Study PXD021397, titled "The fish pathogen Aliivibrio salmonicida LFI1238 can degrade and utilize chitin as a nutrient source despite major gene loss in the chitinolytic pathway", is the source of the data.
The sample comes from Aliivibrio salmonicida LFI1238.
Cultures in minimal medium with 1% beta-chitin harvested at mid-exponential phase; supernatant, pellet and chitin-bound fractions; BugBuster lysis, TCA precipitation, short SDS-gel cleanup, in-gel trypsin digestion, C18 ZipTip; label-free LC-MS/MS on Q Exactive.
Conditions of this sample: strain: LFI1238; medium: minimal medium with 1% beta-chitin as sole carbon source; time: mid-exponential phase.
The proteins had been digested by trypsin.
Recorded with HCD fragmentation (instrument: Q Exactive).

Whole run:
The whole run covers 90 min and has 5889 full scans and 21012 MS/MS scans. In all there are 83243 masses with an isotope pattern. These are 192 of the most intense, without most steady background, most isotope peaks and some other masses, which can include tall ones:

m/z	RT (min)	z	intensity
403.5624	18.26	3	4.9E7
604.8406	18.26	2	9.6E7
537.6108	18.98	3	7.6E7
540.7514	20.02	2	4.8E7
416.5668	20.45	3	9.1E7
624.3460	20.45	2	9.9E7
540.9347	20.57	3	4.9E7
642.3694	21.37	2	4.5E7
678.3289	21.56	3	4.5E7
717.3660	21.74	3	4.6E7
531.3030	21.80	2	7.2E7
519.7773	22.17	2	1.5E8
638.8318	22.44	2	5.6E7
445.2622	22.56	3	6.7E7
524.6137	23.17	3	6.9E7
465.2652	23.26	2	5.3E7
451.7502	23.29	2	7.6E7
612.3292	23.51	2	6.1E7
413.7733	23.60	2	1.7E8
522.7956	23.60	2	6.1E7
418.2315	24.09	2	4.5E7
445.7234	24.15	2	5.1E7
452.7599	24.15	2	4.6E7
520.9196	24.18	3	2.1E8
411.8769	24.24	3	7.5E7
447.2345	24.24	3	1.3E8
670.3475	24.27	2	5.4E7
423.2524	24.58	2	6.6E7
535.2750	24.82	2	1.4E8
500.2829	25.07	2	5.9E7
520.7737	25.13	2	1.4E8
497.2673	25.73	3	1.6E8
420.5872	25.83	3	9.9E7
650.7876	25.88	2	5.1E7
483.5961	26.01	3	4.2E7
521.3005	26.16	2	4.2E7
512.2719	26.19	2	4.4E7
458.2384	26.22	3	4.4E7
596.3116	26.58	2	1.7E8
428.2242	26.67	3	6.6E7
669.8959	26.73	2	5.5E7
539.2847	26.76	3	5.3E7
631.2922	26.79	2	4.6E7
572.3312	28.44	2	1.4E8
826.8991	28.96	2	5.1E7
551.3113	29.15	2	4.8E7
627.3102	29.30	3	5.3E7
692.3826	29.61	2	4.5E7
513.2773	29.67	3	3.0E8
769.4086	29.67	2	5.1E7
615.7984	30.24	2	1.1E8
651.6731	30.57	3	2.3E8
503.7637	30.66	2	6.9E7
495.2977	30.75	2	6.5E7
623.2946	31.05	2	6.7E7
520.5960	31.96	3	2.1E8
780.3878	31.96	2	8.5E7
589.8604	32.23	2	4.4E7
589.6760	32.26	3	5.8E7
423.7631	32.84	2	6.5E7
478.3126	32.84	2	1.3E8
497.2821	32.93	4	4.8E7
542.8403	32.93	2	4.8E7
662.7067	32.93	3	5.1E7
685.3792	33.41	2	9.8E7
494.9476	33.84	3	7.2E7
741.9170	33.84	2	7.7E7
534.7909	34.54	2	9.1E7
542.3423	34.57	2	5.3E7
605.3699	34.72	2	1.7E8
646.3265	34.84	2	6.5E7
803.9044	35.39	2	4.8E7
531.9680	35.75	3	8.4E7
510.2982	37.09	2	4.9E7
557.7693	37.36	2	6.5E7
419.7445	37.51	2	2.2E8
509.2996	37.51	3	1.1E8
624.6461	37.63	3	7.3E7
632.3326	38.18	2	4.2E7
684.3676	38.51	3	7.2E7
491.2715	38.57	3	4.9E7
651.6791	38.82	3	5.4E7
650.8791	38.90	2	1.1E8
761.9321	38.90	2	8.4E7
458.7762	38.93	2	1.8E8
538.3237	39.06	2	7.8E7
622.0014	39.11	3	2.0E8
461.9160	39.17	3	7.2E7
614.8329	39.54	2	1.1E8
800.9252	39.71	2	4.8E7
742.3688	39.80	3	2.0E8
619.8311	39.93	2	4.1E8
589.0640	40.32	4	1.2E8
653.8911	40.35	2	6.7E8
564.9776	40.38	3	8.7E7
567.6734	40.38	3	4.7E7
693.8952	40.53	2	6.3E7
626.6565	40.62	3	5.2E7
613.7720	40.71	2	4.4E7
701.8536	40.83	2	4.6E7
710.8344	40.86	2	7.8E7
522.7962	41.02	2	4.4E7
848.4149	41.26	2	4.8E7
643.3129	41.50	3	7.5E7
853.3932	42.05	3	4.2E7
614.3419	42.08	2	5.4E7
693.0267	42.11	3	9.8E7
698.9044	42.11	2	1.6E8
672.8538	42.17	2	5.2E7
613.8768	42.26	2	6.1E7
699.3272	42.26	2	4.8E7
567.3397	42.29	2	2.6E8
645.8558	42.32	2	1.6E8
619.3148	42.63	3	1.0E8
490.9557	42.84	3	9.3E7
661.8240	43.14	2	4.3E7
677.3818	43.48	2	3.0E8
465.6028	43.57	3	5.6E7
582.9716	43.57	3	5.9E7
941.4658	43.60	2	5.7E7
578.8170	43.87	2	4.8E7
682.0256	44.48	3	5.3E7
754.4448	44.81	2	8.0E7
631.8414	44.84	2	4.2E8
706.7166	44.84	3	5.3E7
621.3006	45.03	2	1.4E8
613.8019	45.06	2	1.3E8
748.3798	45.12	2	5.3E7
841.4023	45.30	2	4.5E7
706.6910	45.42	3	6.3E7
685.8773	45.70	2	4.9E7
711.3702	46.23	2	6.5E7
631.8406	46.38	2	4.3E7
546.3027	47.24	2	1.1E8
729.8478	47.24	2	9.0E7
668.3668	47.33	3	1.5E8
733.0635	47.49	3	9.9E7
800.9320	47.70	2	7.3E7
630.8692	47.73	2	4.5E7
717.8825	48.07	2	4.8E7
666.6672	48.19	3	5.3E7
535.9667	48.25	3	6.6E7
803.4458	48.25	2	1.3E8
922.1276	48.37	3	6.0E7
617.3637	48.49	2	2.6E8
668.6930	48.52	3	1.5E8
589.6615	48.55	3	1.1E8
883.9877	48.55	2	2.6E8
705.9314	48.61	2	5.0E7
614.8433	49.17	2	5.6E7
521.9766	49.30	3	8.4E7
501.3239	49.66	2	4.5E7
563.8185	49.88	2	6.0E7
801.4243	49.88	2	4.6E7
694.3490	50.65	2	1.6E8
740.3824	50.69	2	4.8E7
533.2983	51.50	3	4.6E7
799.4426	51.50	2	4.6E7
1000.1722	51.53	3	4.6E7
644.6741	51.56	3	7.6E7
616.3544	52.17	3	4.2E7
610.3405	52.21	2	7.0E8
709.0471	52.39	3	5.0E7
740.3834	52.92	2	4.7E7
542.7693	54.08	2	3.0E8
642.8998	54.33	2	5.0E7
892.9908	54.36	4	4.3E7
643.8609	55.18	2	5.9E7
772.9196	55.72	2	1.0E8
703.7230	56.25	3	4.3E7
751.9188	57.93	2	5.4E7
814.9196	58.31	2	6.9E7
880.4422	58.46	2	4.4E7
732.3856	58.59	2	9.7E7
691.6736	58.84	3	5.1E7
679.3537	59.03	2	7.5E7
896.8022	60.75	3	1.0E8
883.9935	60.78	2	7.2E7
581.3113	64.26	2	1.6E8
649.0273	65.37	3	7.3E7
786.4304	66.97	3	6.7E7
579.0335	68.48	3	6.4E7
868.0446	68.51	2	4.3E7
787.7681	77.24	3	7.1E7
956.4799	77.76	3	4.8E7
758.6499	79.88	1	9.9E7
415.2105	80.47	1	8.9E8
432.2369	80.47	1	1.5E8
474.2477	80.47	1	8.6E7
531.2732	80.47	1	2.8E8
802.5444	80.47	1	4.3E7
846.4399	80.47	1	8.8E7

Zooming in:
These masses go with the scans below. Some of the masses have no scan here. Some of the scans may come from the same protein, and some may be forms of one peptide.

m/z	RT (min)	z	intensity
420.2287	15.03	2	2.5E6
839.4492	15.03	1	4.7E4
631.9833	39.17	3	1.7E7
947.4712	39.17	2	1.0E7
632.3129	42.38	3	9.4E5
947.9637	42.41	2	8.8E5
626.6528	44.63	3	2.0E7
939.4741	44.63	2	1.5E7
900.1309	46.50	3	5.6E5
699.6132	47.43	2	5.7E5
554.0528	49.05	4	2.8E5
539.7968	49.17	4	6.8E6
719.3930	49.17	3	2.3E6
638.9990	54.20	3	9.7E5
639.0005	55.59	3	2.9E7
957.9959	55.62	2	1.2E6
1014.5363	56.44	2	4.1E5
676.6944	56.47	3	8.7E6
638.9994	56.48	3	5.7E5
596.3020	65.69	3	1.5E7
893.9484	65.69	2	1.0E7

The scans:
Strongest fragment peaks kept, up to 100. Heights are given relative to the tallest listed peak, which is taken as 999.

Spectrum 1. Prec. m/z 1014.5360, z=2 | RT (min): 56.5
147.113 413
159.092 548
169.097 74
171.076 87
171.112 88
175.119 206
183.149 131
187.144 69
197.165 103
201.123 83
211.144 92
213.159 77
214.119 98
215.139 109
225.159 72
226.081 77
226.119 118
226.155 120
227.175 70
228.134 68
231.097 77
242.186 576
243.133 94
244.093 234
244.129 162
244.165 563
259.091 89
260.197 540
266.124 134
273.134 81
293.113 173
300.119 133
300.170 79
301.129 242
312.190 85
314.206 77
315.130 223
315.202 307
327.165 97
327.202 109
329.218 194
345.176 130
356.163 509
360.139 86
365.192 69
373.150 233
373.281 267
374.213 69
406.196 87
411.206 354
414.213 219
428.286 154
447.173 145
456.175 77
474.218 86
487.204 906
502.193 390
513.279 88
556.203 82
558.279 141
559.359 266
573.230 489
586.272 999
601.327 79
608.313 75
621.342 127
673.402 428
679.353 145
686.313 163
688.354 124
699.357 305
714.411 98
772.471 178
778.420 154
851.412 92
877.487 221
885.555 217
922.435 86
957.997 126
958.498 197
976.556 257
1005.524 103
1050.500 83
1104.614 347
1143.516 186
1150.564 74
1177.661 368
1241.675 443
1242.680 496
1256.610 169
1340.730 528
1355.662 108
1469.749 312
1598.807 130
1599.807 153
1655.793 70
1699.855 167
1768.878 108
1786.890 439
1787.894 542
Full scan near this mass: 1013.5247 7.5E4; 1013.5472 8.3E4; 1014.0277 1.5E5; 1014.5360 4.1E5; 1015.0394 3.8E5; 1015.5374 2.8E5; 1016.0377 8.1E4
Marked peaks: 147.113: y1 | 159.092: imm(W) | 225.159: b2-NH3 | 242.186: b2 | 260.197: y2 | 312.190: b3-NH3 | 327.202: internal LVN | 329.218: b3 | 360.139: internal TEE | 373.281: y3 | 406.196: internal YEL | 414.213: internal NWL | 447.173: internal STEE | 456.175: internal EYY | 513.279: internal LVNW | 559.359: y4 | 673.402: y5 | 688.354: b6 | 772.471: y6 | 851.412: b7 | 885.555: y7 | 957.997: y15²⁺ | 958.498: y15²⁺+i | 1005.524: precursor-H2O²⁺ | 1143.516: b9 | 1177.661: y9 | 1256.610: b10 | 1340.730: y10 | 1355.662: b11 | 1598.807: y12 | 1599.807: y12+i | 1655.793: b13 | 1699.855: y13 | 1768.878: b14 | 1786.890: y14 | 1787.894: y14+i
Proposed peptide: IKSTEEYYELVNWLLK
Estimated probability: 99%
Not ruled out: nothing close
Source protein: Thiol:disulfide interchange protein (dsbA, B6ENZ4)

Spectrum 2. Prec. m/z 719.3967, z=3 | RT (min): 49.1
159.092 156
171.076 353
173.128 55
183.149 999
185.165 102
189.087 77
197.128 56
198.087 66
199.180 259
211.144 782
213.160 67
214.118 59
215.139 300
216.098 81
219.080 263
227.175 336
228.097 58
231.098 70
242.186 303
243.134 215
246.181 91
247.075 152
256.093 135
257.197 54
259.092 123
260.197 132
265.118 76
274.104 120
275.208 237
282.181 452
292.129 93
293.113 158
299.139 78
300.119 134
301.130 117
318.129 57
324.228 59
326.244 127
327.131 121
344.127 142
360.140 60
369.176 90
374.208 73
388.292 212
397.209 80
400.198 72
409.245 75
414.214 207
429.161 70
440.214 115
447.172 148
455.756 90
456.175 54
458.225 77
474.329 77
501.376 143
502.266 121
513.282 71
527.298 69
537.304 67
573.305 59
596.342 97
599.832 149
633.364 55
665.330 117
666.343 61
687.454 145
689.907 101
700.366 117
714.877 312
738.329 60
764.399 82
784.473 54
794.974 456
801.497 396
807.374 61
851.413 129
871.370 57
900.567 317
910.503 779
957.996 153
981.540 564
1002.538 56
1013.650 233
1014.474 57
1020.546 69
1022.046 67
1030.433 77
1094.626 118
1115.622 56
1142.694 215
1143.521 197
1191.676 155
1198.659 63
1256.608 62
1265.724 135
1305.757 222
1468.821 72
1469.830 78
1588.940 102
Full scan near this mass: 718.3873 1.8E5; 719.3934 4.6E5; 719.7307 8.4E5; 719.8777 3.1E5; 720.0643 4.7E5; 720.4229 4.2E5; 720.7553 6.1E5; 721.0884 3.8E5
Compared with scan 1, this peptide measures about 128.11 Da heavier. The peaks in common include scan 1's b2, b7, b9 and b10. Shifted by that mass: scan 1's y4 to 687.454 (y5 here), y5 to 801.497 (y6 here), y6 to 900.567 (y7 here), y7 to 1013.650 (y8 here), y9 to 1305.757 (y10 here).
Marked peaks: 159.092: imm(W) | 242.186: b2 | 257.197: y2-H2O | 275.208: y2 | 300.119: internal STE-H2O | 318.129: internal STE | 360.140: internal TEE | 388.292: y3 | 400.198: internal VNW | 414.214: internal NWL | 447.172: internal STEE | 456.175: internal EYY | 501.376: y4 | 513.282: internal LVNW | 527.298: internal NWLL | 687.454: y5 | 784.473: y6-NH3 | 801.497: y6 | 851.413: b7 | 900.567: y7 | 957.996: y15²⁺ | 1013.650: y8 | 1014.474: b8 | 1022.046: y16²⁺ | 1142.694: y9 | 1143.521: b9 | 1256.608: b10 | 1305.757: y10 | 1468.821: y11 | 1469.830: y11+i
Proposed peptide: IKSTEEYYELVNWLLKK
Estimated probability: 90%
Not ruled out: nothing close
Source protein: Thiol:disulfide interchange protein (dsbA, B6ENZ4)

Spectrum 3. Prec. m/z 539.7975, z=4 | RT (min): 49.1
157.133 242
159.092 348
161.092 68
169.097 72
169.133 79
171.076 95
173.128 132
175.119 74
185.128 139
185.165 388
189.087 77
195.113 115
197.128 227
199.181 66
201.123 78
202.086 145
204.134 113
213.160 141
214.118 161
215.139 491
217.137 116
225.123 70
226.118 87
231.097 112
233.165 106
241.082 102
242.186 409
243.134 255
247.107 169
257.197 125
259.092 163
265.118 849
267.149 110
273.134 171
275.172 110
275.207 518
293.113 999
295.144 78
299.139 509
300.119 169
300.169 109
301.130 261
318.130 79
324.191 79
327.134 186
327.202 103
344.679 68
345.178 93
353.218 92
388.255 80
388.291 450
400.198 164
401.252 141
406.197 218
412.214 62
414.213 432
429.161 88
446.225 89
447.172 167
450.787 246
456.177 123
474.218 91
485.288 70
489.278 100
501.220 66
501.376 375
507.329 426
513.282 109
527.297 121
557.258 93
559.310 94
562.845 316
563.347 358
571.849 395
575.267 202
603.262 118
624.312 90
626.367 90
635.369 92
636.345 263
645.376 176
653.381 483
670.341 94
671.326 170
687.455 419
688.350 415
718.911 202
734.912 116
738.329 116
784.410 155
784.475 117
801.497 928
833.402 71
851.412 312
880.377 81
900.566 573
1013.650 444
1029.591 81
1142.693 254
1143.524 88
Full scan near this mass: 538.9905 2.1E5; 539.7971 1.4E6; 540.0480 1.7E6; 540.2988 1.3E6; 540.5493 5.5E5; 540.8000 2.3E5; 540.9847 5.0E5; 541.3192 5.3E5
The same neutral mass as scan 2, at another charge and at about the same time. Shared peaks include scan 2's y2, y3, y4, y5, y6, y7, y8 and y9.
Marked peaks: 159.092: imm(W) | 161.092: internal ST-CO | 171.076: internal ST-H2O | 185.165: internal LV-CO | 189.087: internal ST | 213.160: internal LV | 214.118: internal VN | 215.139: internal EL-CO | 225.123: internal EL-H2O | 231.097: internal TE | 241.082: internal EE-H2O | 242.186: b2 | 243.134: internal EL | 257.197: y2-H2O | 259.092: internal EE | 265.118: internal EY-CO | 273.134: internal NW-CO | 275.207: y2 | 293.113: internal EY | 299.139: internal YY-CO | 300.119: internal STE-H2O | 300.169: internal WL | 301.130: internal NW | 318.130: internal STE | 327.134: internal YY | 327.202: internal LVN | 344.679: b6²⁺ | 388.291: y3 | 400.198: internal VNW | 401.252: y6²⁺ | 406.197: internal YEL | 414.213: internal NWL | 446.225: internal KSTE | 447.172: internal STEE | 450.787: y7²⁺ | 456.177: internal EYY | 501.376: y4 | 507.329: y8²⁺ | 513.282: internal LVNW | 527.297: internal NWLL | 559.310: b5 | 562.845: y9-H2O²⁺ | 563.347: y9-H2O²⁺+i | 571.849: y9²⁺ | 653.381: y10²⁺ | 670.341: b6-H2O | 671.326: b6-NH3 | 687.455: y5 | 688.350: b6 | 734.912: y11²⁺ | 784.475: y6-NH3 | 801.497: y6 | 833.402: b7-H2O | 851.412: b7 | 900.566: y7 | 1013.650: y8 | 1142.693: y9 | 1143.524: b9
Proposed peptide: IKSTEEYYELVNWLLKK
Estimated probability: 99%
Not ruled out: nothing close
Source protein: Thiol:disulfide interchange protein (dsbA, B6ENZ4)

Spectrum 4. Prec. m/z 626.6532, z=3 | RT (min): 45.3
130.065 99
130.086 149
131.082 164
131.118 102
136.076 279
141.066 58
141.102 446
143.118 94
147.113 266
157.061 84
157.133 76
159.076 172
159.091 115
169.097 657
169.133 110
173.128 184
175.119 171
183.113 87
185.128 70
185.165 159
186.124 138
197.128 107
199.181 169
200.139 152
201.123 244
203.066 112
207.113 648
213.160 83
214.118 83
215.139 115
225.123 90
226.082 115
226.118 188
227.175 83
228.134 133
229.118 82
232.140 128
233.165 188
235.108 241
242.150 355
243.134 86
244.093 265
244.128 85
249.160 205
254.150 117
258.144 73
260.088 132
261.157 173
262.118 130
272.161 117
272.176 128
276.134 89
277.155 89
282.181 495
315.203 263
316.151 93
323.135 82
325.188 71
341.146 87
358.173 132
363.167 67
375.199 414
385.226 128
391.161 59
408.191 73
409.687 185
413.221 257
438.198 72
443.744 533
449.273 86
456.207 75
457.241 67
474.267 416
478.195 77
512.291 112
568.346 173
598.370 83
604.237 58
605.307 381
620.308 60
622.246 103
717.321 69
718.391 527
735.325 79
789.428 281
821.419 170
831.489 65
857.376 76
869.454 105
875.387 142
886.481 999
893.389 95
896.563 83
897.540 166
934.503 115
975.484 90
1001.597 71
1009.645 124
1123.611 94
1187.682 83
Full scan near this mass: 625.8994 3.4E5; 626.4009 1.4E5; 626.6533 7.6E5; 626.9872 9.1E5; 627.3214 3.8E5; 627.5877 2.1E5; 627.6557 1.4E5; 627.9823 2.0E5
Marked peaks: 130.086: y1-NH3 | 131.082: y2²⁺ | 147.113: y1 | 207.113: a2 | 235.108: b2 | 244.128: y2-NH3 | 254.150: internal GVP | 258.144: internal SGL | 260.088: internal DSG | 261.157: y2 | 272.161: internal GLT | 282.181: internal PAL | 325.188: internal GVPA | 358.173: y3-NH3 | 363.167: b3 | 375.199: y3 | 391.161: internal FQD | 413.221: internal PALM | 443.744: y8²⁺ | 457.241: y4-NH3 | 474.267: y4 | 478.195: b4 | 512.291: internal PALMV | 604.237: b6-H2O | 605.307: y5 | 622.246: b6 | 717.321: b7-H2O | 718.391: y6 | 735.325: b7 | 789.428: y7 | 869.454: y8-NH3 | 875.387: b9-H2O | 886.481: y8
Proposed peptide: SFQDSGLTGVPALMVNNK
Estimated probability: 99%
Not ruled out: nothing close
Source protein: Thiol:disulfide interchange protein (dsbA, B6ENZ4)

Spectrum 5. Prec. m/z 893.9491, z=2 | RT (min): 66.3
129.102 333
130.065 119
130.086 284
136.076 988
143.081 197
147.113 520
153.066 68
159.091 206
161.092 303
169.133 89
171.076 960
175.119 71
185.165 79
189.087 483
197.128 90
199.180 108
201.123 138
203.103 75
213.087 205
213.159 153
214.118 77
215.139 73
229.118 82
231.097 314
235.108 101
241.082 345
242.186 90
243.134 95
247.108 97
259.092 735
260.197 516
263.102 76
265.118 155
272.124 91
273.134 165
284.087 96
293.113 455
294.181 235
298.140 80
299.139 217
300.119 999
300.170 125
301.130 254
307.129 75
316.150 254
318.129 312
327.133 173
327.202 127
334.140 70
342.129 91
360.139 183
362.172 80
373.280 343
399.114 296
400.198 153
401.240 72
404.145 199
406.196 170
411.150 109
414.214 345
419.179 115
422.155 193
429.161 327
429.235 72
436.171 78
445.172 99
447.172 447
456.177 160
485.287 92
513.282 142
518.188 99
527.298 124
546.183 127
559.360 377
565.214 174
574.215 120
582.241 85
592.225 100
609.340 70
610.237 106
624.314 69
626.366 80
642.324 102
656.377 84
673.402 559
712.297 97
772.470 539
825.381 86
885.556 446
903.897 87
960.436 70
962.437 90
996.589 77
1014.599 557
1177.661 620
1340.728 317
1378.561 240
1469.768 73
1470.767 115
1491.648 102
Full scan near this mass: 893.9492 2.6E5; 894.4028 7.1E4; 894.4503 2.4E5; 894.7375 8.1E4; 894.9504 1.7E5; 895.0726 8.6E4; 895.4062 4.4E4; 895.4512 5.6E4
Compared with scan 1, the neutral mass is about 241.17 Da lighter. The peaks in common include scan 1's y2, y3, y4, y5, y6, y7, y9 and y10. Moved by the same mass: scan 1's b6 to 447.172 (b4 here), b7 to 610.237 (b5 here).
Marked peaks: 129.102: y1-H2O | 130.086: y1-NH3 | 136.076: imm(Y) | 147.113: y1 | 159.091: imm(W) | 161.092: a2 | 171.076: b2-H2O | 185.165: internal LV-CO | 189.087: b2 | 203.103: internal TE-CO | 213.087: internal TE-H2O | 213.159: internal LV | 214.118: internal VN | 215.139: internal EL-CO | 231.097: internal TE | 241.082: internal EE-H2O | 242.186: y2-H2O | 243.134: internal EL | 259.092: internal EE | 260.197: y2 | 265.118: internal EY-CO | 273.134: internal NW-CO | 293.113: internal EY | 299.139: internal YY-CO | 300.119: b3-H2O | 300.170: internal WL | 301.130: internal NW | 318.129: b3 | 327.133: internal YY | 327.202: internal LVN | 342.129: internal TEE-H2O | 360.139: internal TEE | 373.280: y3 | 400.198: internal VNW | 404.145: internal EEY-H2O | 406.196: internal YEL | 414.214: internal NWL | 419.179: a4 | 422.155: internal EEY | 429.161: b4-H2O | 447.172: b4 | 456.177: internal EYY | 513.282: internal LVNW | 527.298: internal NWLL | 559.360: y4 | 582.241: a5 | 592.225: b5-H2O | 610.237: b5 | 656.377: y5-NH3 | 673.402: y5 | 772.470: y6 | 885.556: y7 | 996.589: y8-H2O | 1014.599: y8 | 1177.661: y9 | 1340.728: y10 | 1469.768: y11 | 1470.767: y11+i
Proposed peptide: STEEYYELVNWLLK
Estimated probability: 99%
Not ruled out: nothing close
Source protein: Thiol:disulfide interchange protein (dsbA, B6ENZ4)

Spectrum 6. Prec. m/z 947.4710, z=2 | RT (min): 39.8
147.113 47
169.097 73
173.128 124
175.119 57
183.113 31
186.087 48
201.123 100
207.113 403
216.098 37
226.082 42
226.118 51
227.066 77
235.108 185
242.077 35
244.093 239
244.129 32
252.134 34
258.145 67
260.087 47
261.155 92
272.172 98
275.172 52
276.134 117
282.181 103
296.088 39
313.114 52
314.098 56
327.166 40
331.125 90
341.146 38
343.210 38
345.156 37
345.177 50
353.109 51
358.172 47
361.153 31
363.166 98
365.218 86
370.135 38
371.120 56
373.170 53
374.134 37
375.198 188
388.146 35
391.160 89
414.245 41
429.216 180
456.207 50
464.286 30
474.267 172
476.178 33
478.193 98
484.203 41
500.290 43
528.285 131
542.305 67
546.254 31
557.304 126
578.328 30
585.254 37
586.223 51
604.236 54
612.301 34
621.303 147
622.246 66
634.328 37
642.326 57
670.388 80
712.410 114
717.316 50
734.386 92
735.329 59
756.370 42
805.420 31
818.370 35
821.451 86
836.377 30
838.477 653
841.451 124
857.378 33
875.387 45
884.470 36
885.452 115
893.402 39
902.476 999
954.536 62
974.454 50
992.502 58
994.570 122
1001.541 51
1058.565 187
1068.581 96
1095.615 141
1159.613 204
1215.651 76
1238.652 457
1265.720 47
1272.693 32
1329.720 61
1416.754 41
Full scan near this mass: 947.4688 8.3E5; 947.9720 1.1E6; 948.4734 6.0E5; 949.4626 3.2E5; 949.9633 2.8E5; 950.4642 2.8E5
Against scan 4, this peptide measures about 15.99 Da heavier. Shared peaks include scan 4's b3, b4, b6, b7, y1, y2, y3 and y4. Moved by the same mass: scan 4's y5 to 621.303, y6 to 734.386, y7 to 805.420, y8 to 902.476.
Marked peaks: 147.113: y1 | 169.097: internal PA | 207.113: a2 | 216.098: internal QD-CO | 235.108: b2 | 242.077: internal DSG-H2O | 244.093: internal QD | 244.129: y2-NH3 | 258.145: internal SGL | 260.087: internal DSG | 261.155: y2 | 276.134: internal FQ | 282.181: internal PAL | 313.114: internal QDS-H2O | 331.125: internal QDS | 345.156: b3-H2O | 358.172: y3-NH3 | 361.153: internal M[Oxidation]VN | 363.166: b3 | 373.170: internal DSGL | 375.198: y3 | 388.146: internal QDSG | 391.160: internal FQD | 429.216: internal PALM[Oxidation] | 474.267: y4 | 478.193: b4 | 528.285: internal PALM[Oxidation]V | 557.304: y5-CH4SO | 604.236: b6-H2O | 621.303: y5 | 622.246: b6 | 642.326: internal PALM[Oxidation]VN | 670.388: y6-CH4SO | 717.316: b7-H2O | 734.386: y6 | 735.329: b7 | 805.420: y7 | 818.370: b8-H2O | 836.377: b8 | 838.477: y8-CH4SO | 875.387: b9-H2O | 885.452: y8-NH3 | 893.402: b9 | 902.476: y8 | 974.454: b10-H2O | 994.570: y10-CH4SO | 1001.541: y9 | 1058.565: y10 | 1095.615: y11-CH4SO | 1159.613: y11 | 1265.720: y13-CH4SO | 1272.693: y12 | 1329.720: y13 | 1416.754: y14
Proposed peptide: SFQDSGLTGVPALM[Oxidation]VNNK
Estimated probability: 99%
Not ruled out: nothing close
Source protein: Thiol:disulfide interchange protein (dsbA, B6ENZ4)

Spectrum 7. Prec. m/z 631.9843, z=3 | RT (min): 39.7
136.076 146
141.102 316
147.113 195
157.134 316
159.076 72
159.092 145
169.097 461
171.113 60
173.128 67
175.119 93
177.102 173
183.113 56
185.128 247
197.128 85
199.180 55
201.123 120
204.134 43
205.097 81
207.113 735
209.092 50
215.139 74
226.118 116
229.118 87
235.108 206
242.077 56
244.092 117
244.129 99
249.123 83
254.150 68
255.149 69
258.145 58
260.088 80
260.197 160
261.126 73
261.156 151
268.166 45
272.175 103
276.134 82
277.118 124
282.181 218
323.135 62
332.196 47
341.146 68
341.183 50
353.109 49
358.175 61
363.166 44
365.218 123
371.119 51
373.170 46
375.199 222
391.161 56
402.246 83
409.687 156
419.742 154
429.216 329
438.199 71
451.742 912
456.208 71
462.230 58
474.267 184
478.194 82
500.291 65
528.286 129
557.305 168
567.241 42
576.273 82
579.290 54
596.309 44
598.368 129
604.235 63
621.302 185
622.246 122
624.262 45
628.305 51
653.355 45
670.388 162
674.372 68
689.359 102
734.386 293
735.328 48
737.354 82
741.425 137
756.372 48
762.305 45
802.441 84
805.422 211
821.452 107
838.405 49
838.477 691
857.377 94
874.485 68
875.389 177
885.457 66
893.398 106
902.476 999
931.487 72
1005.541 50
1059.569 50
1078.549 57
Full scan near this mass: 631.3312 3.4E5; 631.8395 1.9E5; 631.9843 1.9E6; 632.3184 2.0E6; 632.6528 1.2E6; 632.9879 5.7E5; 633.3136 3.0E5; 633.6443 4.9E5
The same neutral mass as scan 6, at another charge and at about the same time. Recurring here: that scan's y1, y2, y3, y4, y5, y6, y7 and y8.
Marked peaks: 147.113: y1 | 207.113: a2 | 235.108: b2 | 242.077: internal DSG-H2O | 244.129: y2-NH3 | 254.150: internal GVP | 258.145: internal SGL | 260.088: internal DSG | 261.156: y2 | 268.166: internal VPA | 282.181: internal PAL | 358.175: y3-NH3 | 363.166: b3 | 373.170: internal DSGL | 375.199: y3 | 391.161: internal FQD | 419.742: y8-CH4SO²⁺ | 429.216: internal PALM[Oxidation] | 451.742: y8²⁺ | 474.267: y4 | 478.194: b4 | 528.286: internal PALM[Oxidation]V | 557.305: y5-CH4SO | 604.235: b6-H2O | 621.302: y5 | 622.246: b6 | 670.388: y6-CH4SO | 734.386: y6 | 735.328: b7 | 741.425: y7-CH4SO | 805.422: y7 | 838.477: y8-CH4SO | 875.389: b9-H2O | 885.457: y8-NH3 | 893.398: b9 | 902.476: y8
Proposed peptide: SFQDSGLTGVPALM[Oxidation]VNNK
Estimated probability: 99%
Not ruled out: nothing close
Source protein: Thiol:disulfide interchange protein (dsbA, B6ENZ4)

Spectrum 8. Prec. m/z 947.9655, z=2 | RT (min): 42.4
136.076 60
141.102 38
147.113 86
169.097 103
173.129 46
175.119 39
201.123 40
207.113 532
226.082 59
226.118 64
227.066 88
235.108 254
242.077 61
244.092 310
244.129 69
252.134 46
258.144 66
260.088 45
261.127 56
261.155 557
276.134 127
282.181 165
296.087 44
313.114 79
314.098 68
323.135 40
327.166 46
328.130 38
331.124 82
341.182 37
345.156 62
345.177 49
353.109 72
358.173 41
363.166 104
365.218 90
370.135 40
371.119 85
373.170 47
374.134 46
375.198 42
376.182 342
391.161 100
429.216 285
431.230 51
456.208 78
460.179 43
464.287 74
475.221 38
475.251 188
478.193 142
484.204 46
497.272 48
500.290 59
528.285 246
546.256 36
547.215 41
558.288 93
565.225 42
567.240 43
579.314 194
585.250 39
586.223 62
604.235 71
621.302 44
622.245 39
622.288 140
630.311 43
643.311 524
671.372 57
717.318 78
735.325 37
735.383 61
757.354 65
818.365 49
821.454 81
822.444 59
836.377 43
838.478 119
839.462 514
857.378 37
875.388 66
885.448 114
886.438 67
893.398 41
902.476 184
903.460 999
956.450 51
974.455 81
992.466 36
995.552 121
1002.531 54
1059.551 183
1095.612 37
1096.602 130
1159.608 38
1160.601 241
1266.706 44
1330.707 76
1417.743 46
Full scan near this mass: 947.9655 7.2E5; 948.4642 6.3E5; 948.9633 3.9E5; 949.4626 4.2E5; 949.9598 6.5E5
Compared with scan 7, this peptide measures about 0.99 Da heavier. The peaks in common include that scan's b2, b3, b4, b6, b7, b9, y1 and y2. Moved by the same mass: that scan's y3 to 376.182, y4 to 475.251, y5 to 622.288, y8 to 903.460.
Marked peaks: 141.102: internal PA-CO | 147.113: y1 | 169.097: internal PA | 207.113: a2 | 235.108: b2 | 242.077: internal DSG-H2O | 244.092: internal QD | 244.129: y2-NH3 | 258.144: internal SGL | 260.088: internal DSG | 261.127: internal LM[Oxidation] | 261.155: y2 | 276.134: internal FQ | 282.181: internal PAL | 313.114: internal QDS-H2O | 331.124: internal QDS | 345.156: b3-H2O | 358.173: y3-H2O | 363.166: b3 | 373.170: internal DSGL | 376.182: y3 | 391.161: internal FQD | 429.216: internal PALM[Oxidation] | 431.230: internal ALM[Oxidation]V | 460.179: b4-H2O | 475.221: internal LM[Oxidation]VN[Deamidated] | 475.251: y4 | 478.193: b4 | 528.285: internal PALM[Oxidation]V | 547.215: b5-H2O | 558.288: y5-CH4SO | 565.225: b5 | 604.235: b6-H2O | 622.245: b6 | 622.288: y5 | 643.311: internal PALM[Oxidation]VN[Deamidated] | 671.372: y6-CH4SO | 717.318: b7-H2O | 735.325: b7 | 818.365: b8-H2O | 836.377: b8 | 839.462: y8-CH4SO | 875.388: b9-H2O | 886.438: y8-NH3 | 893.398: b9 | 903.460: y8 | 974.455: b10-H2O | 992.466: b10 | 995.552: y10-CH4SO | 1002.531: y9 | 1059.551: y10 | 1096.602: y11-CH4SO | 1160.601: y11 | 1266.706: y13-CH4SO | 1330.707: y13 | 1417.743: y14
Proposed peptide: SFQDSGLTGVPALM[Oxidation]VN[Deamidated]NK
Estimated probability: 98%
Not ruled out: nothing close
Source protein: Thiol:disulfide interchange protein (dsbA, B6ENZ4)

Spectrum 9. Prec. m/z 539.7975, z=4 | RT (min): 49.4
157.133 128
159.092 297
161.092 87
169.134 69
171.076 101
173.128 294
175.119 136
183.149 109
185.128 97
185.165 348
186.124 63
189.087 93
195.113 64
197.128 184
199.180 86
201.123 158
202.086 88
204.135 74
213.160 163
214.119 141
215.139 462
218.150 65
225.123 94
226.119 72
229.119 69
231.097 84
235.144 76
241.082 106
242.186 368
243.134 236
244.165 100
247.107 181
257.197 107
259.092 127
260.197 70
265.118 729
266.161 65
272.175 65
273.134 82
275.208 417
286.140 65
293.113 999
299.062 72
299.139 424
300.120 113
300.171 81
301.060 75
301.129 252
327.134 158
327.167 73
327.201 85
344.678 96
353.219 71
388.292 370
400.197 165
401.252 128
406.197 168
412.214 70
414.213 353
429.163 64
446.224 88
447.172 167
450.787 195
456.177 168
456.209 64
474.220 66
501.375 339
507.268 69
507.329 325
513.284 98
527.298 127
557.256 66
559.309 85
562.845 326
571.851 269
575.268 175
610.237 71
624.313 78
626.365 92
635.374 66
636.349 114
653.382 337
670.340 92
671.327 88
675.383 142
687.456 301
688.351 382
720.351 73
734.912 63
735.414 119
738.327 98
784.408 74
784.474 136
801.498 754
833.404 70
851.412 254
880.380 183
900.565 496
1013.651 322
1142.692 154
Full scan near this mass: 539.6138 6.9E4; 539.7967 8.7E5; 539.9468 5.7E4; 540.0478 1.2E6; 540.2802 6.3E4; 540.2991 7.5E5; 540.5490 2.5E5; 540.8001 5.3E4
Same precursor as scan 3 and at about the same time. The peaks in common include scan 3's y7, y7²⁺, y8, y8²⁺, y9, y9²⁺, y10²⁺ and y11²⁺.
Marked peaks: 159.092: imm(W) | 242.186: b2 | 257.197: y2-H2O | 275.208: y2 | 327.201: internal LVN | 344.678: b6²⁺ | 388.292: y3 | 400.197: internal VNW | 401.252: y6²⁺ | 406.197: internal YEL | 414.213: internal NWL | 446.224: internal KSTE | 447.172: internal STEE | 450.787: y7²⁺ | 456.177: internal EYY | 501.375: y4 | 507.329: y8²⁺ | 513.284: internal LVNW | 527.298: internal NWLL | 559.309: b5 | 562.845: y9-H2O²⁺ | 571.851: y9²⁺ | 653.382: y10²⁺ | 670.340: b6-H2O | 671.327: b6-NH3 | 687.456: y5 | 688.351: b6 | 734.912: y11²⁺ | 784.474: y6-NH3 | 801.498: y6 | 833.404: b7-H2O | 851.412: b7 | 900.565: y7 | 1013.651: y8 | 1142.692: y9
Proposed peptide: IKSTEEYYELVNWLLKK
Estimated probability: 99%
Not ruled out: nothing close
Source protein: Thiol:disulfide interchange protein (dsbA, B6ENZ4)

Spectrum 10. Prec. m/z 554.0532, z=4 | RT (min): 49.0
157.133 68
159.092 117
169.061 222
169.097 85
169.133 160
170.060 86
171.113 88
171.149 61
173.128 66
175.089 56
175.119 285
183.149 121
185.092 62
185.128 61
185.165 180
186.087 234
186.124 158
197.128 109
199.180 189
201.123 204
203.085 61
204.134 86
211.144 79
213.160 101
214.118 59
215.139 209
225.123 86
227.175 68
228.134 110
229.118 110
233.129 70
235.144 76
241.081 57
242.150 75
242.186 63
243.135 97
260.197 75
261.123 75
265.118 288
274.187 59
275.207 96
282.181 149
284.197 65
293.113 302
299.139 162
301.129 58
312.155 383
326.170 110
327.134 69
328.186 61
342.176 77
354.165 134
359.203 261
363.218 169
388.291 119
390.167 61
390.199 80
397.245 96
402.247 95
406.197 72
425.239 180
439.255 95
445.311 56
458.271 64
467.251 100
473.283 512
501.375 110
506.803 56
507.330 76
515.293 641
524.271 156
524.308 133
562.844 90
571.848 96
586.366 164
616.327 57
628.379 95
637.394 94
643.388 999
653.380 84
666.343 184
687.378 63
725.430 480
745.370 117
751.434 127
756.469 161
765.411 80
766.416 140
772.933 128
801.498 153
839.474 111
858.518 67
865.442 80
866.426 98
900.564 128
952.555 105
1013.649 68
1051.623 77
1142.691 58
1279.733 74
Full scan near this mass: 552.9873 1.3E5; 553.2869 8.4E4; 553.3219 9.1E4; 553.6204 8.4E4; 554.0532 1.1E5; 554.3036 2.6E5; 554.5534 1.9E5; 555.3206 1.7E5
Marked peaks: 159.092: imm(W) | 171.113: b1 | 235.144: b4-H2O²⁺ | 275.207: y2 | 282.181: b2-NH3 | 388.291: y3 | 501.375: y4 | 507.330: y8²⁺ | 562.844: y9-H2O²⁺ | 571.848: y9²⁺ | 616.327: b5 | 653.380: y10²⁺ | 745.370: b6 | 801.498: y6 | 900.564: y7 | 1013.649: y8 | 1142.691: y9
Proposed peptide: [Carbamidomethyl]-IKSTEEYYELVNWLLKK
Estimated probability: 25%
Not ruled out: IK[Carbamidomethyl]STEEYYELVNWLLKK, 5%
Source protein: Thiol:disulfide interchange protein (dsbA, B6ENZ4), if the peptide is right

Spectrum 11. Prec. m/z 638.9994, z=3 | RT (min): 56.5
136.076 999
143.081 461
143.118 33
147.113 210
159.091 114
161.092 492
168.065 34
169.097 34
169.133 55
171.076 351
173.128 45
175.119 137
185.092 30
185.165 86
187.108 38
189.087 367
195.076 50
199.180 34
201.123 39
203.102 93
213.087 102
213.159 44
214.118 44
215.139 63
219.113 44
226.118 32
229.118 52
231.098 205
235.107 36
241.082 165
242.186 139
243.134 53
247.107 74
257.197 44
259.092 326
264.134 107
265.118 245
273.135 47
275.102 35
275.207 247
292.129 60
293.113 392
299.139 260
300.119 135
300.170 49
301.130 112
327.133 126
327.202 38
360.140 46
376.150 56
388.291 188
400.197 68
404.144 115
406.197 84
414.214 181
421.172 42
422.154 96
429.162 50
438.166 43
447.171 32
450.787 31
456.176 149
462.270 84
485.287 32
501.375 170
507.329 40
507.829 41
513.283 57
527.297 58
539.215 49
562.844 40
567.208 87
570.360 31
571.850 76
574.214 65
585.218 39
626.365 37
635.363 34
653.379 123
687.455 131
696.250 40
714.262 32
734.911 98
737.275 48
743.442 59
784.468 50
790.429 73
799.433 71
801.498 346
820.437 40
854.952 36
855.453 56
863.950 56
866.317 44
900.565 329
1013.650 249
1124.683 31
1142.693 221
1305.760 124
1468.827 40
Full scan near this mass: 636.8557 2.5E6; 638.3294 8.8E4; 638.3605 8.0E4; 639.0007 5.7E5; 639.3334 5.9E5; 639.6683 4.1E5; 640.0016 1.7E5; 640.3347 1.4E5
Relative to scan 5, the neutral mass is about 128.09 Da heavier. Recurring here: that scan's b2, b4 and y1. Shifted by that mass: scan 5's y2 to 388.291 (y3 here), y3 to 501.375 (y4 here), y4 to 687.455 (y5 here), y5 to 801.498 (y6 here), y6 to 900.565 (y7 here).
Marked peaks: 136.076: imm(Y) | 147.113: y1 | 159.091: imm(W) | 161.092: a2 | 171.076: b2-H2O | 185.165: internal LV-CO | 189.087: b2 | 203.102: internal TE-CO | 213.087: internal TE-H2O | 213.159: internal LV | 214.118: internal VN | 215.139: internal EL-CO | 231.098: internal TE | 241.082: internal EE-H2O | 242.186: internal LK | 243.134: internal EL | 257.197: y2-H2O | 259.092: internal EE | 265.118: internal EY-CO | 273.135: internal NW-CO | 275.102: internal EY-H2O | 275.207: y2 | 293.113: internal EY | 299.139: internal YY-CO | 300.119: b3-H2O | 300.170: internal WL | 301.130: internal NW | 327.133: internal YY | 327.202: internal LVN | 360.140: internal TEE | 388.291: y3 | 400.197: internal VNW | 404.144: internal EEY-H2O | 406.197: internal YEL | 414.214: internal NWL | 422.154: internal EEY | 429.162: b4-H2O | 438.166: internal EYY-H2O | 447.171: b4 | 450.787: y7²⁺ | 456.176: internal EYY | 501.375: y4 | 507.329: y8²⁺ | 507.829: y8²⁺+i | 513.283: internal LVNW | 527.297: internal NWLL | 562.844: y9-H2O²⁺ | 571.850: y9²⁺ | 585.218: internal EEYY | 653.379: y10²⁺ | 687.455: y5 | 734.911: y11²⁺ | 784.468: y6-NH3 | 790.429: y12-H2O²⁺ | 799.433: y12²⁺ | 801.498: y6 | 854.952: y13-H2O²⁺ | 855.453: y13-H2O²⁺+i | 863.950: y13²⁺ | 900.565: y7 | 1013.650: y8 | 1124.683: y9-H2O | 1142.693: y9 | 1305.760: y10 | 1468.827: y11
Proposed peptide: STEEYYELVNWLLKK
Estimated probability: 99%
Not ruled out: nothing close
Source protein: Thiol:disulfide interchange protein (dsbA, B6ENZ4)

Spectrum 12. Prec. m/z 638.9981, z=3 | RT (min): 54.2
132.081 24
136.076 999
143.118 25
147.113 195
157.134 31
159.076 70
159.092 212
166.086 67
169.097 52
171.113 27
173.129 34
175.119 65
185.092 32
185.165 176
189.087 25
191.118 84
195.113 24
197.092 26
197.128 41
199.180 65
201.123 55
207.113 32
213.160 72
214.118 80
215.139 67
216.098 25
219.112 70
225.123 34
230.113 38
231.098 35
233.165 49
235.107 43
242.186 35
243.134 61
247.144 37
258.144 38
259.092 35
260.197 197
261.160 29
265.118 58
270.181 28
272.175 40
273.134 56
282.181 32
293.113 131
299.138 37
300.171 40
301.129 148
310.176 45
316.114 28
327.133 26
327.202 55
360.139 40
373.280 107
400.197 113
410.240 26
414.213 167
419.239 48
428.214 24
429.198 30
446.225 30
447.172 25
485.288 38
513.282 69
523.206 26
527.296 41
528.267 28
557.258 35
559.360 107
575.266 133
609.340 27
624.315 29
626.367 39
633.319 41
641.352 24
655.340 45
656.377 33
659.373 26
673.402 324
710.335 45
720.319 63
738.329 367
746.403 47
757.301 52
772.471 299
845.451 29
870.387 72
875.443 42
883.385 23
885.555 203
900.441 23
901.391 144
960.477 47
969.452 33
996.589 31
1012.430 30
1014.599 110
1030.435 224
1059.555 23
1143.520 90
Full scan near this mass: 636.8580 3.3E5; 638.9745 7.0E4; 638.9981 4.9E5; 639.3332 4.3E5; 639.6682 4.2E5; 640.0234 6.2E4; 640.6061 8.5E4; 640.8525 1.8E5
Compared with scan 1, the neutral mass is about 113.08 Da lighter. Shared peaks include that scan's y1, y2, y3, y4, y5, y6 and y7. Shifted by that mass: that scan's b6 to 575.266 (b5 here), b7 to 738.329 (b6 here), b9 to 1030.435 (b8 here), b10 to 1143.520 (b9 here).
Marked peaks: 136.076: imm(Y) | 147.113: y1 | 185.165: internal LV-CO | 189.087: internal ST | 213.160: internal LV | 214.118: internal VN | 215.139: internal EL-CO | 225.123: internal EL-H2O | 231.098: internal TE | 242.186: y2-H2O | 243.134: internal EL | 259.092: internal EE | 260.197: y2 | 265.118: internal EY-CO | 272.175: internal WL-CO | 273.134: internal NW-CO | 293.113: internal EY | 299.138: internal YY-CO | 300.171: internal WL | 301.129: internal NW | 327.133: internal YY | 327.202: internal LVN | 360.139: internal TEE | 373.280: y3 | 400.197: internal VNW | 414.213: internal NWL | 428.214: b4-H2O | 429.198: b4-NH3 | 446.225: b4 | 447.172: internal STEE | 513.282: internal LVNW | 523.206: internal TEEY | 527.296: internal NWLL | 557.258: b5-H2O | 559.360: y4 | 575.266: b5 | 633.319: precursor-NH3³⁺ | 656.377: y5-NH3 | 673.402: y5 | 710.335: a6 | 720.319: b6-H2O | 738.329: b6 | 772.471: y6 | 883.385: b7-H2O | 885.555: y7 | 901.391: b7 | 996.589: y8-H2O | 1012.430: b8-H2O | 1014.599: y8 | 1030.435: b8 | 1143.520: b9
Proposed peptide: KSTEEYYELVNWLLK
Estimated probability: 99%
Not ruled out: nothing close
Source protein: Thiol:disulfide interchange protein (dsbA, B6ENZ4)

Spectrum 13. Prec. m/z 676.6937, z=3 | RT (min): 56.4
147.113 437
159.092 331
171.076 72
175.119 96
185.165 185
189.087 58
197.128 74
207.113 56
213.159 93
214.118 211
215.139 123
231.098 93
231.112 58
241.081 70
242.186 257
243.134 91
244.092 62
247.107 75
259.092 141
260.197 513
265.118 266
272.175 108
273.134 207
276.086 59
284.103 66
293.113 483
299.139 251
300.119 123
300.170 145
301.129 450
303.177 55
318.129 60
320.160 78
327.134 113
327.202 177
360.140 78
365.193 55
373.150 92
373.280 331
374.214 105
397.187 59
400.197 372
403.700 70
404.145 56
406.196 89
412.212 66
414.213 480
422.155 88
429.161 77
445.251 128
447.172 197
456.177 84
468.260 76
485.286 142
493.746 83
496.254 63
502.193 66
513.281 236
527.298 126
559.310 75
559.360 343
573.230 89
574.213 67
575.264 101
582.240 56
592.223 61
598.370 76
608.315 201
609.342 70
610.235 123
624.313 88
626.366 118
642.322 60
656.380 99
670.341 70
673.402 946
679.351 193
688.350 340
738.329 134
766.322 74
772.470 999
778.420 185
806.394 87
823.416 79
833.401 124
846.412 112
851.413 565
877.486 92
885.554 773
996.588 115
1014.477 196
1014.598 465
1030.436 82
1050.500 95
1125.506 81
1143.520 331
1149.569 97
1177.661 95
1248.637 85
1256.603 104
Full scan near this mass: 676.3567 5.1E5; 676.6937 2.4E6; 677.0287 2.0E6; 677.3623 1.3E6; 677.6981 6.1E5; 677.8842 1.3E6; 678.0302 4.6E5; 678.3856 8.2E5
Same neutral mass as scan 1, in a different charge state and at about the same time. Recurring here: scan 1's y1, y2, y3, y4, y5, y6, y7 and y9.
Marked peaks: 147.113: y1 | 159.092: imm(W) | 171.076: internal ST-H2O | 185.165: internal LV-CO | 189.087: internal ST | 213.159: internal LV | 214.118: internal VN | 215.139: internal EL-CO | 231.098: internal TE | 241.081: internal EE-H2O | 242.186: b2 | 243.134: internal EL | 259.092: internal EE | 260.197: y2 | 265.118: internal EY-CO | 272.175: internal WL-CO | 273.134: internal NW-CO | 293.113: internal EY | 299.139: internal YY-CO | 300.119: internal STE-H2O | 300.170: internal WL | 301.129: internal NW | 318.129: internal STE | 327.134: internal YY | 327.202: internal LVN | 360.140: internal TEE | 373.280: y3 | 400.197: internal VNW | 404.145: internal EEY-H2O | 406.196: internal YEL | 414.213: internal NWL | 422.155: internal EEY | 447.172: internal STEE | 456.177: internal EYY | 513.281: internal LVNW | 527.298: internal NWLL | 559.310: b5 | 559.360: y4 | 656.380: y5-NH3 | 670.341: b6-H2O | 673.402: y5 | 688.350: b6 | 772.470: y6 | 823.416: a7 | 833.401: b7-H2O | 851.413: b7 | 885.554: y7 | 996.588: y8-H2O | 1014.477: b8 | 1014.598: y8 | 1125.506: b9-H2O | 1143.520: b9 | 1177.661: y9 | 1256.603: b10
Proposed peptide: IKSTEEYYELVNWLLK
Estimated probability: 99%
Not ruled out: nothing close
Source protein: Thiol:disulfide interchange protein (dsbA, B6ENZ4)

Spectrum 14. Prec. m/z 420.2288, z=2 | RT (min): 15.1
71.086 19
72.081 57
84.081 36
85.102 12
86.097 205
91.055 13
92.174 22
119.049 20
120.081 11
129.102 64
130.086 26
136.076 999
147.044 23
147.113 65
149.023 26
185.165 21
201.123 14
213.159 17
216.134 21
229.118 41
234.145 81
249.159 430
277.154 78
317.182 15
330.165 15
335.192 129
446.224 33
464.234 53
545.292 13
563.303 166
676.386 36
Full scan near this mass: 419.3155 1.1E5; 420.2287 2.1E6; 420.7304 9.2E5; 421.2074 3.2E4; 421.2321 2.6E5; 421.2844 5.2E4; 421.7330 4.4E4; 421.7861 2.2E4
Marked peaks: 72.081: imm(V) | 84.081: imm(K-NH3) | 86.097: imm(L/I) | 129.102: y1-H2O | 130.086: y1-NH3 | 136.076: imm(Y) | 147.113: y1 | 185.165: internal LV-CO | 201.123: internal VE-CO | 213.159: internal LV | 216.134: y2-H2O | 229.118: internal VE | 234.145: y2 | 249.159: a2 | 277.154: b2 | 317.182: y3-H2O | 330.165: internal VET | 335.192: y3 | 446.224: y4-H2O | 464.234: y4 | 545.292: y5-H2O | 563.303: y5 | 676.386: y6
Proposed peptide: YLVETSK
Estimated probability: 99%
Not ruled out: nothing close
Source protein: Thiol:disulfide interchange protein (dsbA, B6ENZ4)

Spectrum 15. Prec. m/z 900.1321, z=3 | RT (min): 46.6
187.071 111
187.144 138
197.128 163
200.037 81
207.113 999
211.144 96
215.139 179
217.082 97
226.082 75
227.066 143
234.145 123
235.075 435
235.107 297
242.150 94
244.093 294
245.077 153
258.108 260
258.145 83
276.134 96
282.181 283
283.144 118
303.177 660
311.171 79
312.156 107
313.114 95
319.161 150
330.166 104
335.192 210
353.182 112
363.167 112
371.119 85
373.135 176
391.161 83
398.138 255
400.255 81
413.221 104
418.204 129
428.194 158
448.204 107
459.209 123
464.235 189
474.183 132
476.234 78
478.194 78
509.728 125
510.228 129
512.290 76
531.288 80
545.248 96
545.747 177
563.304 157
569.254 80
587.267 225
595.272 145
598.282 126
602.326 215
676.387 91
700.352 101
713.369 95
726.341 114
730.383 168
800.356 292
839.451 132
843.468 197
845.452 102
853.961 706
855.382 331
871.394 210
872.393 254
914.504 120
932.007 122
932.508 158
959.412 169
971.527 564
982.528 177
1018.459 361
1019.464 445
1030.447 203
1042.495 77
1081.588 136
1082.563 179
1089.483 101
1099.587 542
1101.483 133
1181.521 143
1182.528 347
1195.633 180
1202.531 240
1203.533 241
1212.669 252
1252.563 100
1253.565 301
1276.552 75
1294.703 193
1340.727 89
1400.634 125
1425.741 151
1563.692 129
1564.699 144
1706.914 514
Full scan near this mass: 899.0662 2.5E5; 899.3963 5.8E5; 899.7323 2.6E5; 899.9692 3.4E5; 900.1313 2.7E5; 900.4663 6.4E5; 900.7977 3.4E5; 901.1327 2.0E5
Relative to scan 4, the neutral mass is about 820.44 Da heavier. Shared peaks include scan 4's b2, b3 and b4. Moved by the same mass: scan 4's y2 to 1081.588 (y9 here), y3 to 1195.633 (y10 here), y4 to 1294.703 (y11 here), y5 to 1425.741 (y12 here), y8 to 1706.914 (y15 here).
Marked peaks: 207.113: a2 | 234.145: y2 | 235.107: b2 | 258.145: internal SGL | 282.181: internal PAL | 335.192: y3 | 363.167: b3 | 391.161: internal FQD | 413.221: internal PALM | 464.235: y4 | 478.194: b4 | 512.290: internal PALMV | 563.304: y5 | 676.387: y6 | 713.369: y12²⁺ | 839.451: y7 | 845.452: y15-NH3²⁺ | 853.961: y15²⁺ | 932.007: y17²⁺ | 932.508: y17²⁺+i | 982.528: y18²⁺ | 1081.588: y9 | 1195.633: y10 | 1294.703: y11 | 1425.741: y12 | 1706.914: y15
Proposed peptide: SFQDSGLTGVPALMVNNKYLVETSK
Estimated probability: 99%
Not ruled out: nothing close
Source protein: Thiol:disulfide interchange protein (dsbA, B6ENZ4)
Probably mixed in: LTDEQIQGALQALDQR [z=2] - 215.139: b2 | 303.177: y2 | 330.166: b3 | 418.204: y3 | 459.209: b4 | 531.288: y4 | 587.267: b5 | 602.326: y5 | 700.352: b6 | 730.383: y6 | 843.468: y7 | 914.504: y8 | 971.527: y9 | 1099.587: y10 | 1212.669: y11 | 1340.727: y12

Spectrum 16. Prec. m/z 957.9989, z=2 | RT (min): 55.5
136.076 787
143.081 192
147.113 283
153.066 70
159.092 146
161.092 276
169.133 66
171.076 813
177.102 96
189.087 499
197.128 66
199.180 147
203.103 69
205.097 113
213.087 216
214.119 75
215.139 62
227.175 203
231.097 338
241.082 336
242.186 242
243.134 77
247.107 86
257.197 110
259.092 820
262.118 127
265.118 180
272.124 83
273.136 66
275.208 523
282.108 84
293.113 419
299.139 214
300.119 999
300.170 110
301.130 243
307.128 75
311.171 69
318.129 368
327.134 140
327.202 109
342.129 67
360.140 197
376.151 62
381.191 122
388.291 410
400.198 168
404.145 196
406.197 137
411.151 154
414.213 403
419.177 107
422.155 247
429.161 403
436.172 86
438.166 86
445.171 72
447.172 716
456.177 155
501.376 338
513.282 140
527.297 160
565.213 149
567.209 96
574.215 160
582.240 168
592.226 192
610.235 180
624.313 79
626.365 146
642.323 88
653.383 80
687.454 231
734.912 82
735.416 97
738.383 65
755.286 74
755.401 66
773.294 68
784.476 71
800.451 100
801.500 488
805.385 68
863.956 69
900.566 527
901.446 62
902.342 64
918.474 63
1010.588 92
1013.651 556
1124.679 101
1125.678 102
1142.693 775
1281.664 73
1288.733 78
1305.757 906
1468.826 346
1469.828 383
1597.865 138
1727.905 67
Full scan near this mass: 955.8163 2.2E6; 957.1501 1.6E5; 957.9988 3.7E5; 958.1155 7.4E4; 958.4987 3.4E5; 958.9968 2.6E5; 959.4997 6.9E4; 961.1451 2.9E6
The same neutral mass as scan 11, in a different charge state. Recurring here: that scan's y7, y8, y9, y10, y10²⁺, y11, y11²⁺ and y13²⁺.
Marked peaks: 136.076: imm(Y) | 147.113: y1 | 159.092: imm(W) | 161.092: a2 | 171.076: b2-H2O | 189.087: b2 | 199.180: internal LL-CO | 203.103: internal TE-CO | 213.087: internal TE-H2O | 214.119: internal VN | 215.139: internal EL-CO | 227.175: internal LL | 231.097: internal TE | 241.082: internal EE-H2O | 242.186: internal LK | 243.134: internal EL | 257.197: y2-H2O | 259.092: internal EE | 265.118: internal EY-CO | 273.136: internal NW-CO | 275.208: y2 | 293.113: internal EY | 299.139: internal YY-CO | 300.119: b3-H2O | 300.170: internal WL | 301.130: internal NW | 318.129: b3 | 327.134: internal YY | 327.202: internal LVN | 342.129: internal TEE-H2O | 360.140: internal TEE | 388.291: y3 | 400.198: internal VNW | 404.145: internal EEY-H2O | 406.197: internal YEL | 414.213: internal NWL | 419.177: a4 | 422.155: internal EEY | 429.161: b4-H2O | 438.166: internal EYY-H2O | 447.172: b4 | 456.177: internal EYY | 501.376: y4 | 513.282: internal LVNW | 527.297: internal NWLL | 582.240: a5 | 592.226: b5-H2O | 610.235: b5 | 653.383: y10²⁺ | 687.454: y5 | 734.912: y11²⁺ | 735.416: y11²⁺+i | 755.286: b6-H2O | 773.294: b6 | 784.476: y6-NH3 | 801.500: y6 | 863.956: y13²⁺ | 900.566: y7 | 902.342: b7 | 1013.651: y8 | 1124.679: y9-H2O | 1125.678: y9-H2O+i | 1142.693: y9 | 1288.733: y10-NH3 | 1305.757: y10 | 1468.826: y11 | 1469.828: y11+i | 1597.865: y12
Proposed peptide: STEEYYELVNWLLKK
Estimated probability: 99%
Not ruled out: nothing close
Source protein: Thiol:disulfide interchange protein (dsbA, B6ENZ4)

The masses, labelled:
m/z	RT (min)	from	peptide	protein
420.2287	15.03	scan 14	YLVETSK	dsbA
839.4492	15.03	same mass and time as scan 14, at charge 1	YLVETSK	dsbA
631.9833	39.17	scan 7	SFQDSGLTGVPALM[Oxidation]VNNK	dsbA
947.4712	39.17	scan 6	SFQDSGLTGVPALM[Oxidation]VNNK	dsbA
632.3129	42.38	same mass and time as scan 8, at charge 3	SFQDSGLTGVPALM[Oxidation]VN[Deamidated]NK	dsbA
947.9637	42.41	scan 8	SFQDSGLTGVPALM[Oxidation]VN[Deamidated]NK	dsbA
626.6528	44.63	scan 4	SFQDSGLTGVPALMVNNK	dsbA
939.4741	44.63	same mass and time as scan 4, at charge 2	SFQDSGLTGVPALMVNNK	dsbA
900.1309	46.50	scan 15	SFQDSGLTGVPALMVNNKYLVETSK	dsbA
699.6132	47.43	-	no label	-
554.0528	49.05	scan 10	[Carbamidomethyl]-IKSTEEYYELVNWLLKK (only a guess)	dsbA, if the peptide is right
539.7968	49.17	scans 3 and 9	IKSTEEYYELVNWLLKK	dsbA
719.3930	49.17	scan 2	IKSTEEYYELVNWLLKK	dsbA
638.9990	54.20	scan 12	KSTEEYYELVNWLLK	dsbA
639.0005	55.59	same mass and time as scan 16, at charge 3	STEEYYELVNWLLKK	dsbA
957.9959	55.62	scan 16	STEEYYELVNWLLKK	dsbA
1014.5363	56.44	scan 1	IKSTEEYYELVNWLLK	dsbA
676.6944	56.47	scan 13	IKSTEEYYELVNWLLK	dsbA
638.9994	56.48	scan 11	STEEYYELVNWLLKK	dsbA
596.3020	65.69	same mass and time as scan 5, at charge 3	STEEYYELVNWLLK	dsbA
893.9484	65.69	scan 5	STEEYYELVNWLLK	dsbA

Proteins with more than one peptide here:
- Scans 1, 2, 3, 4, 5, 6, 7, 8, 9, 11, 12, 13, 14, 15 and 16: 8 peptides of Thiol:disulfide interchange protein (dsbA, B6ENZ4). These scans cover residues 166-207 of its 207 residues. Scan 10 may belong here too.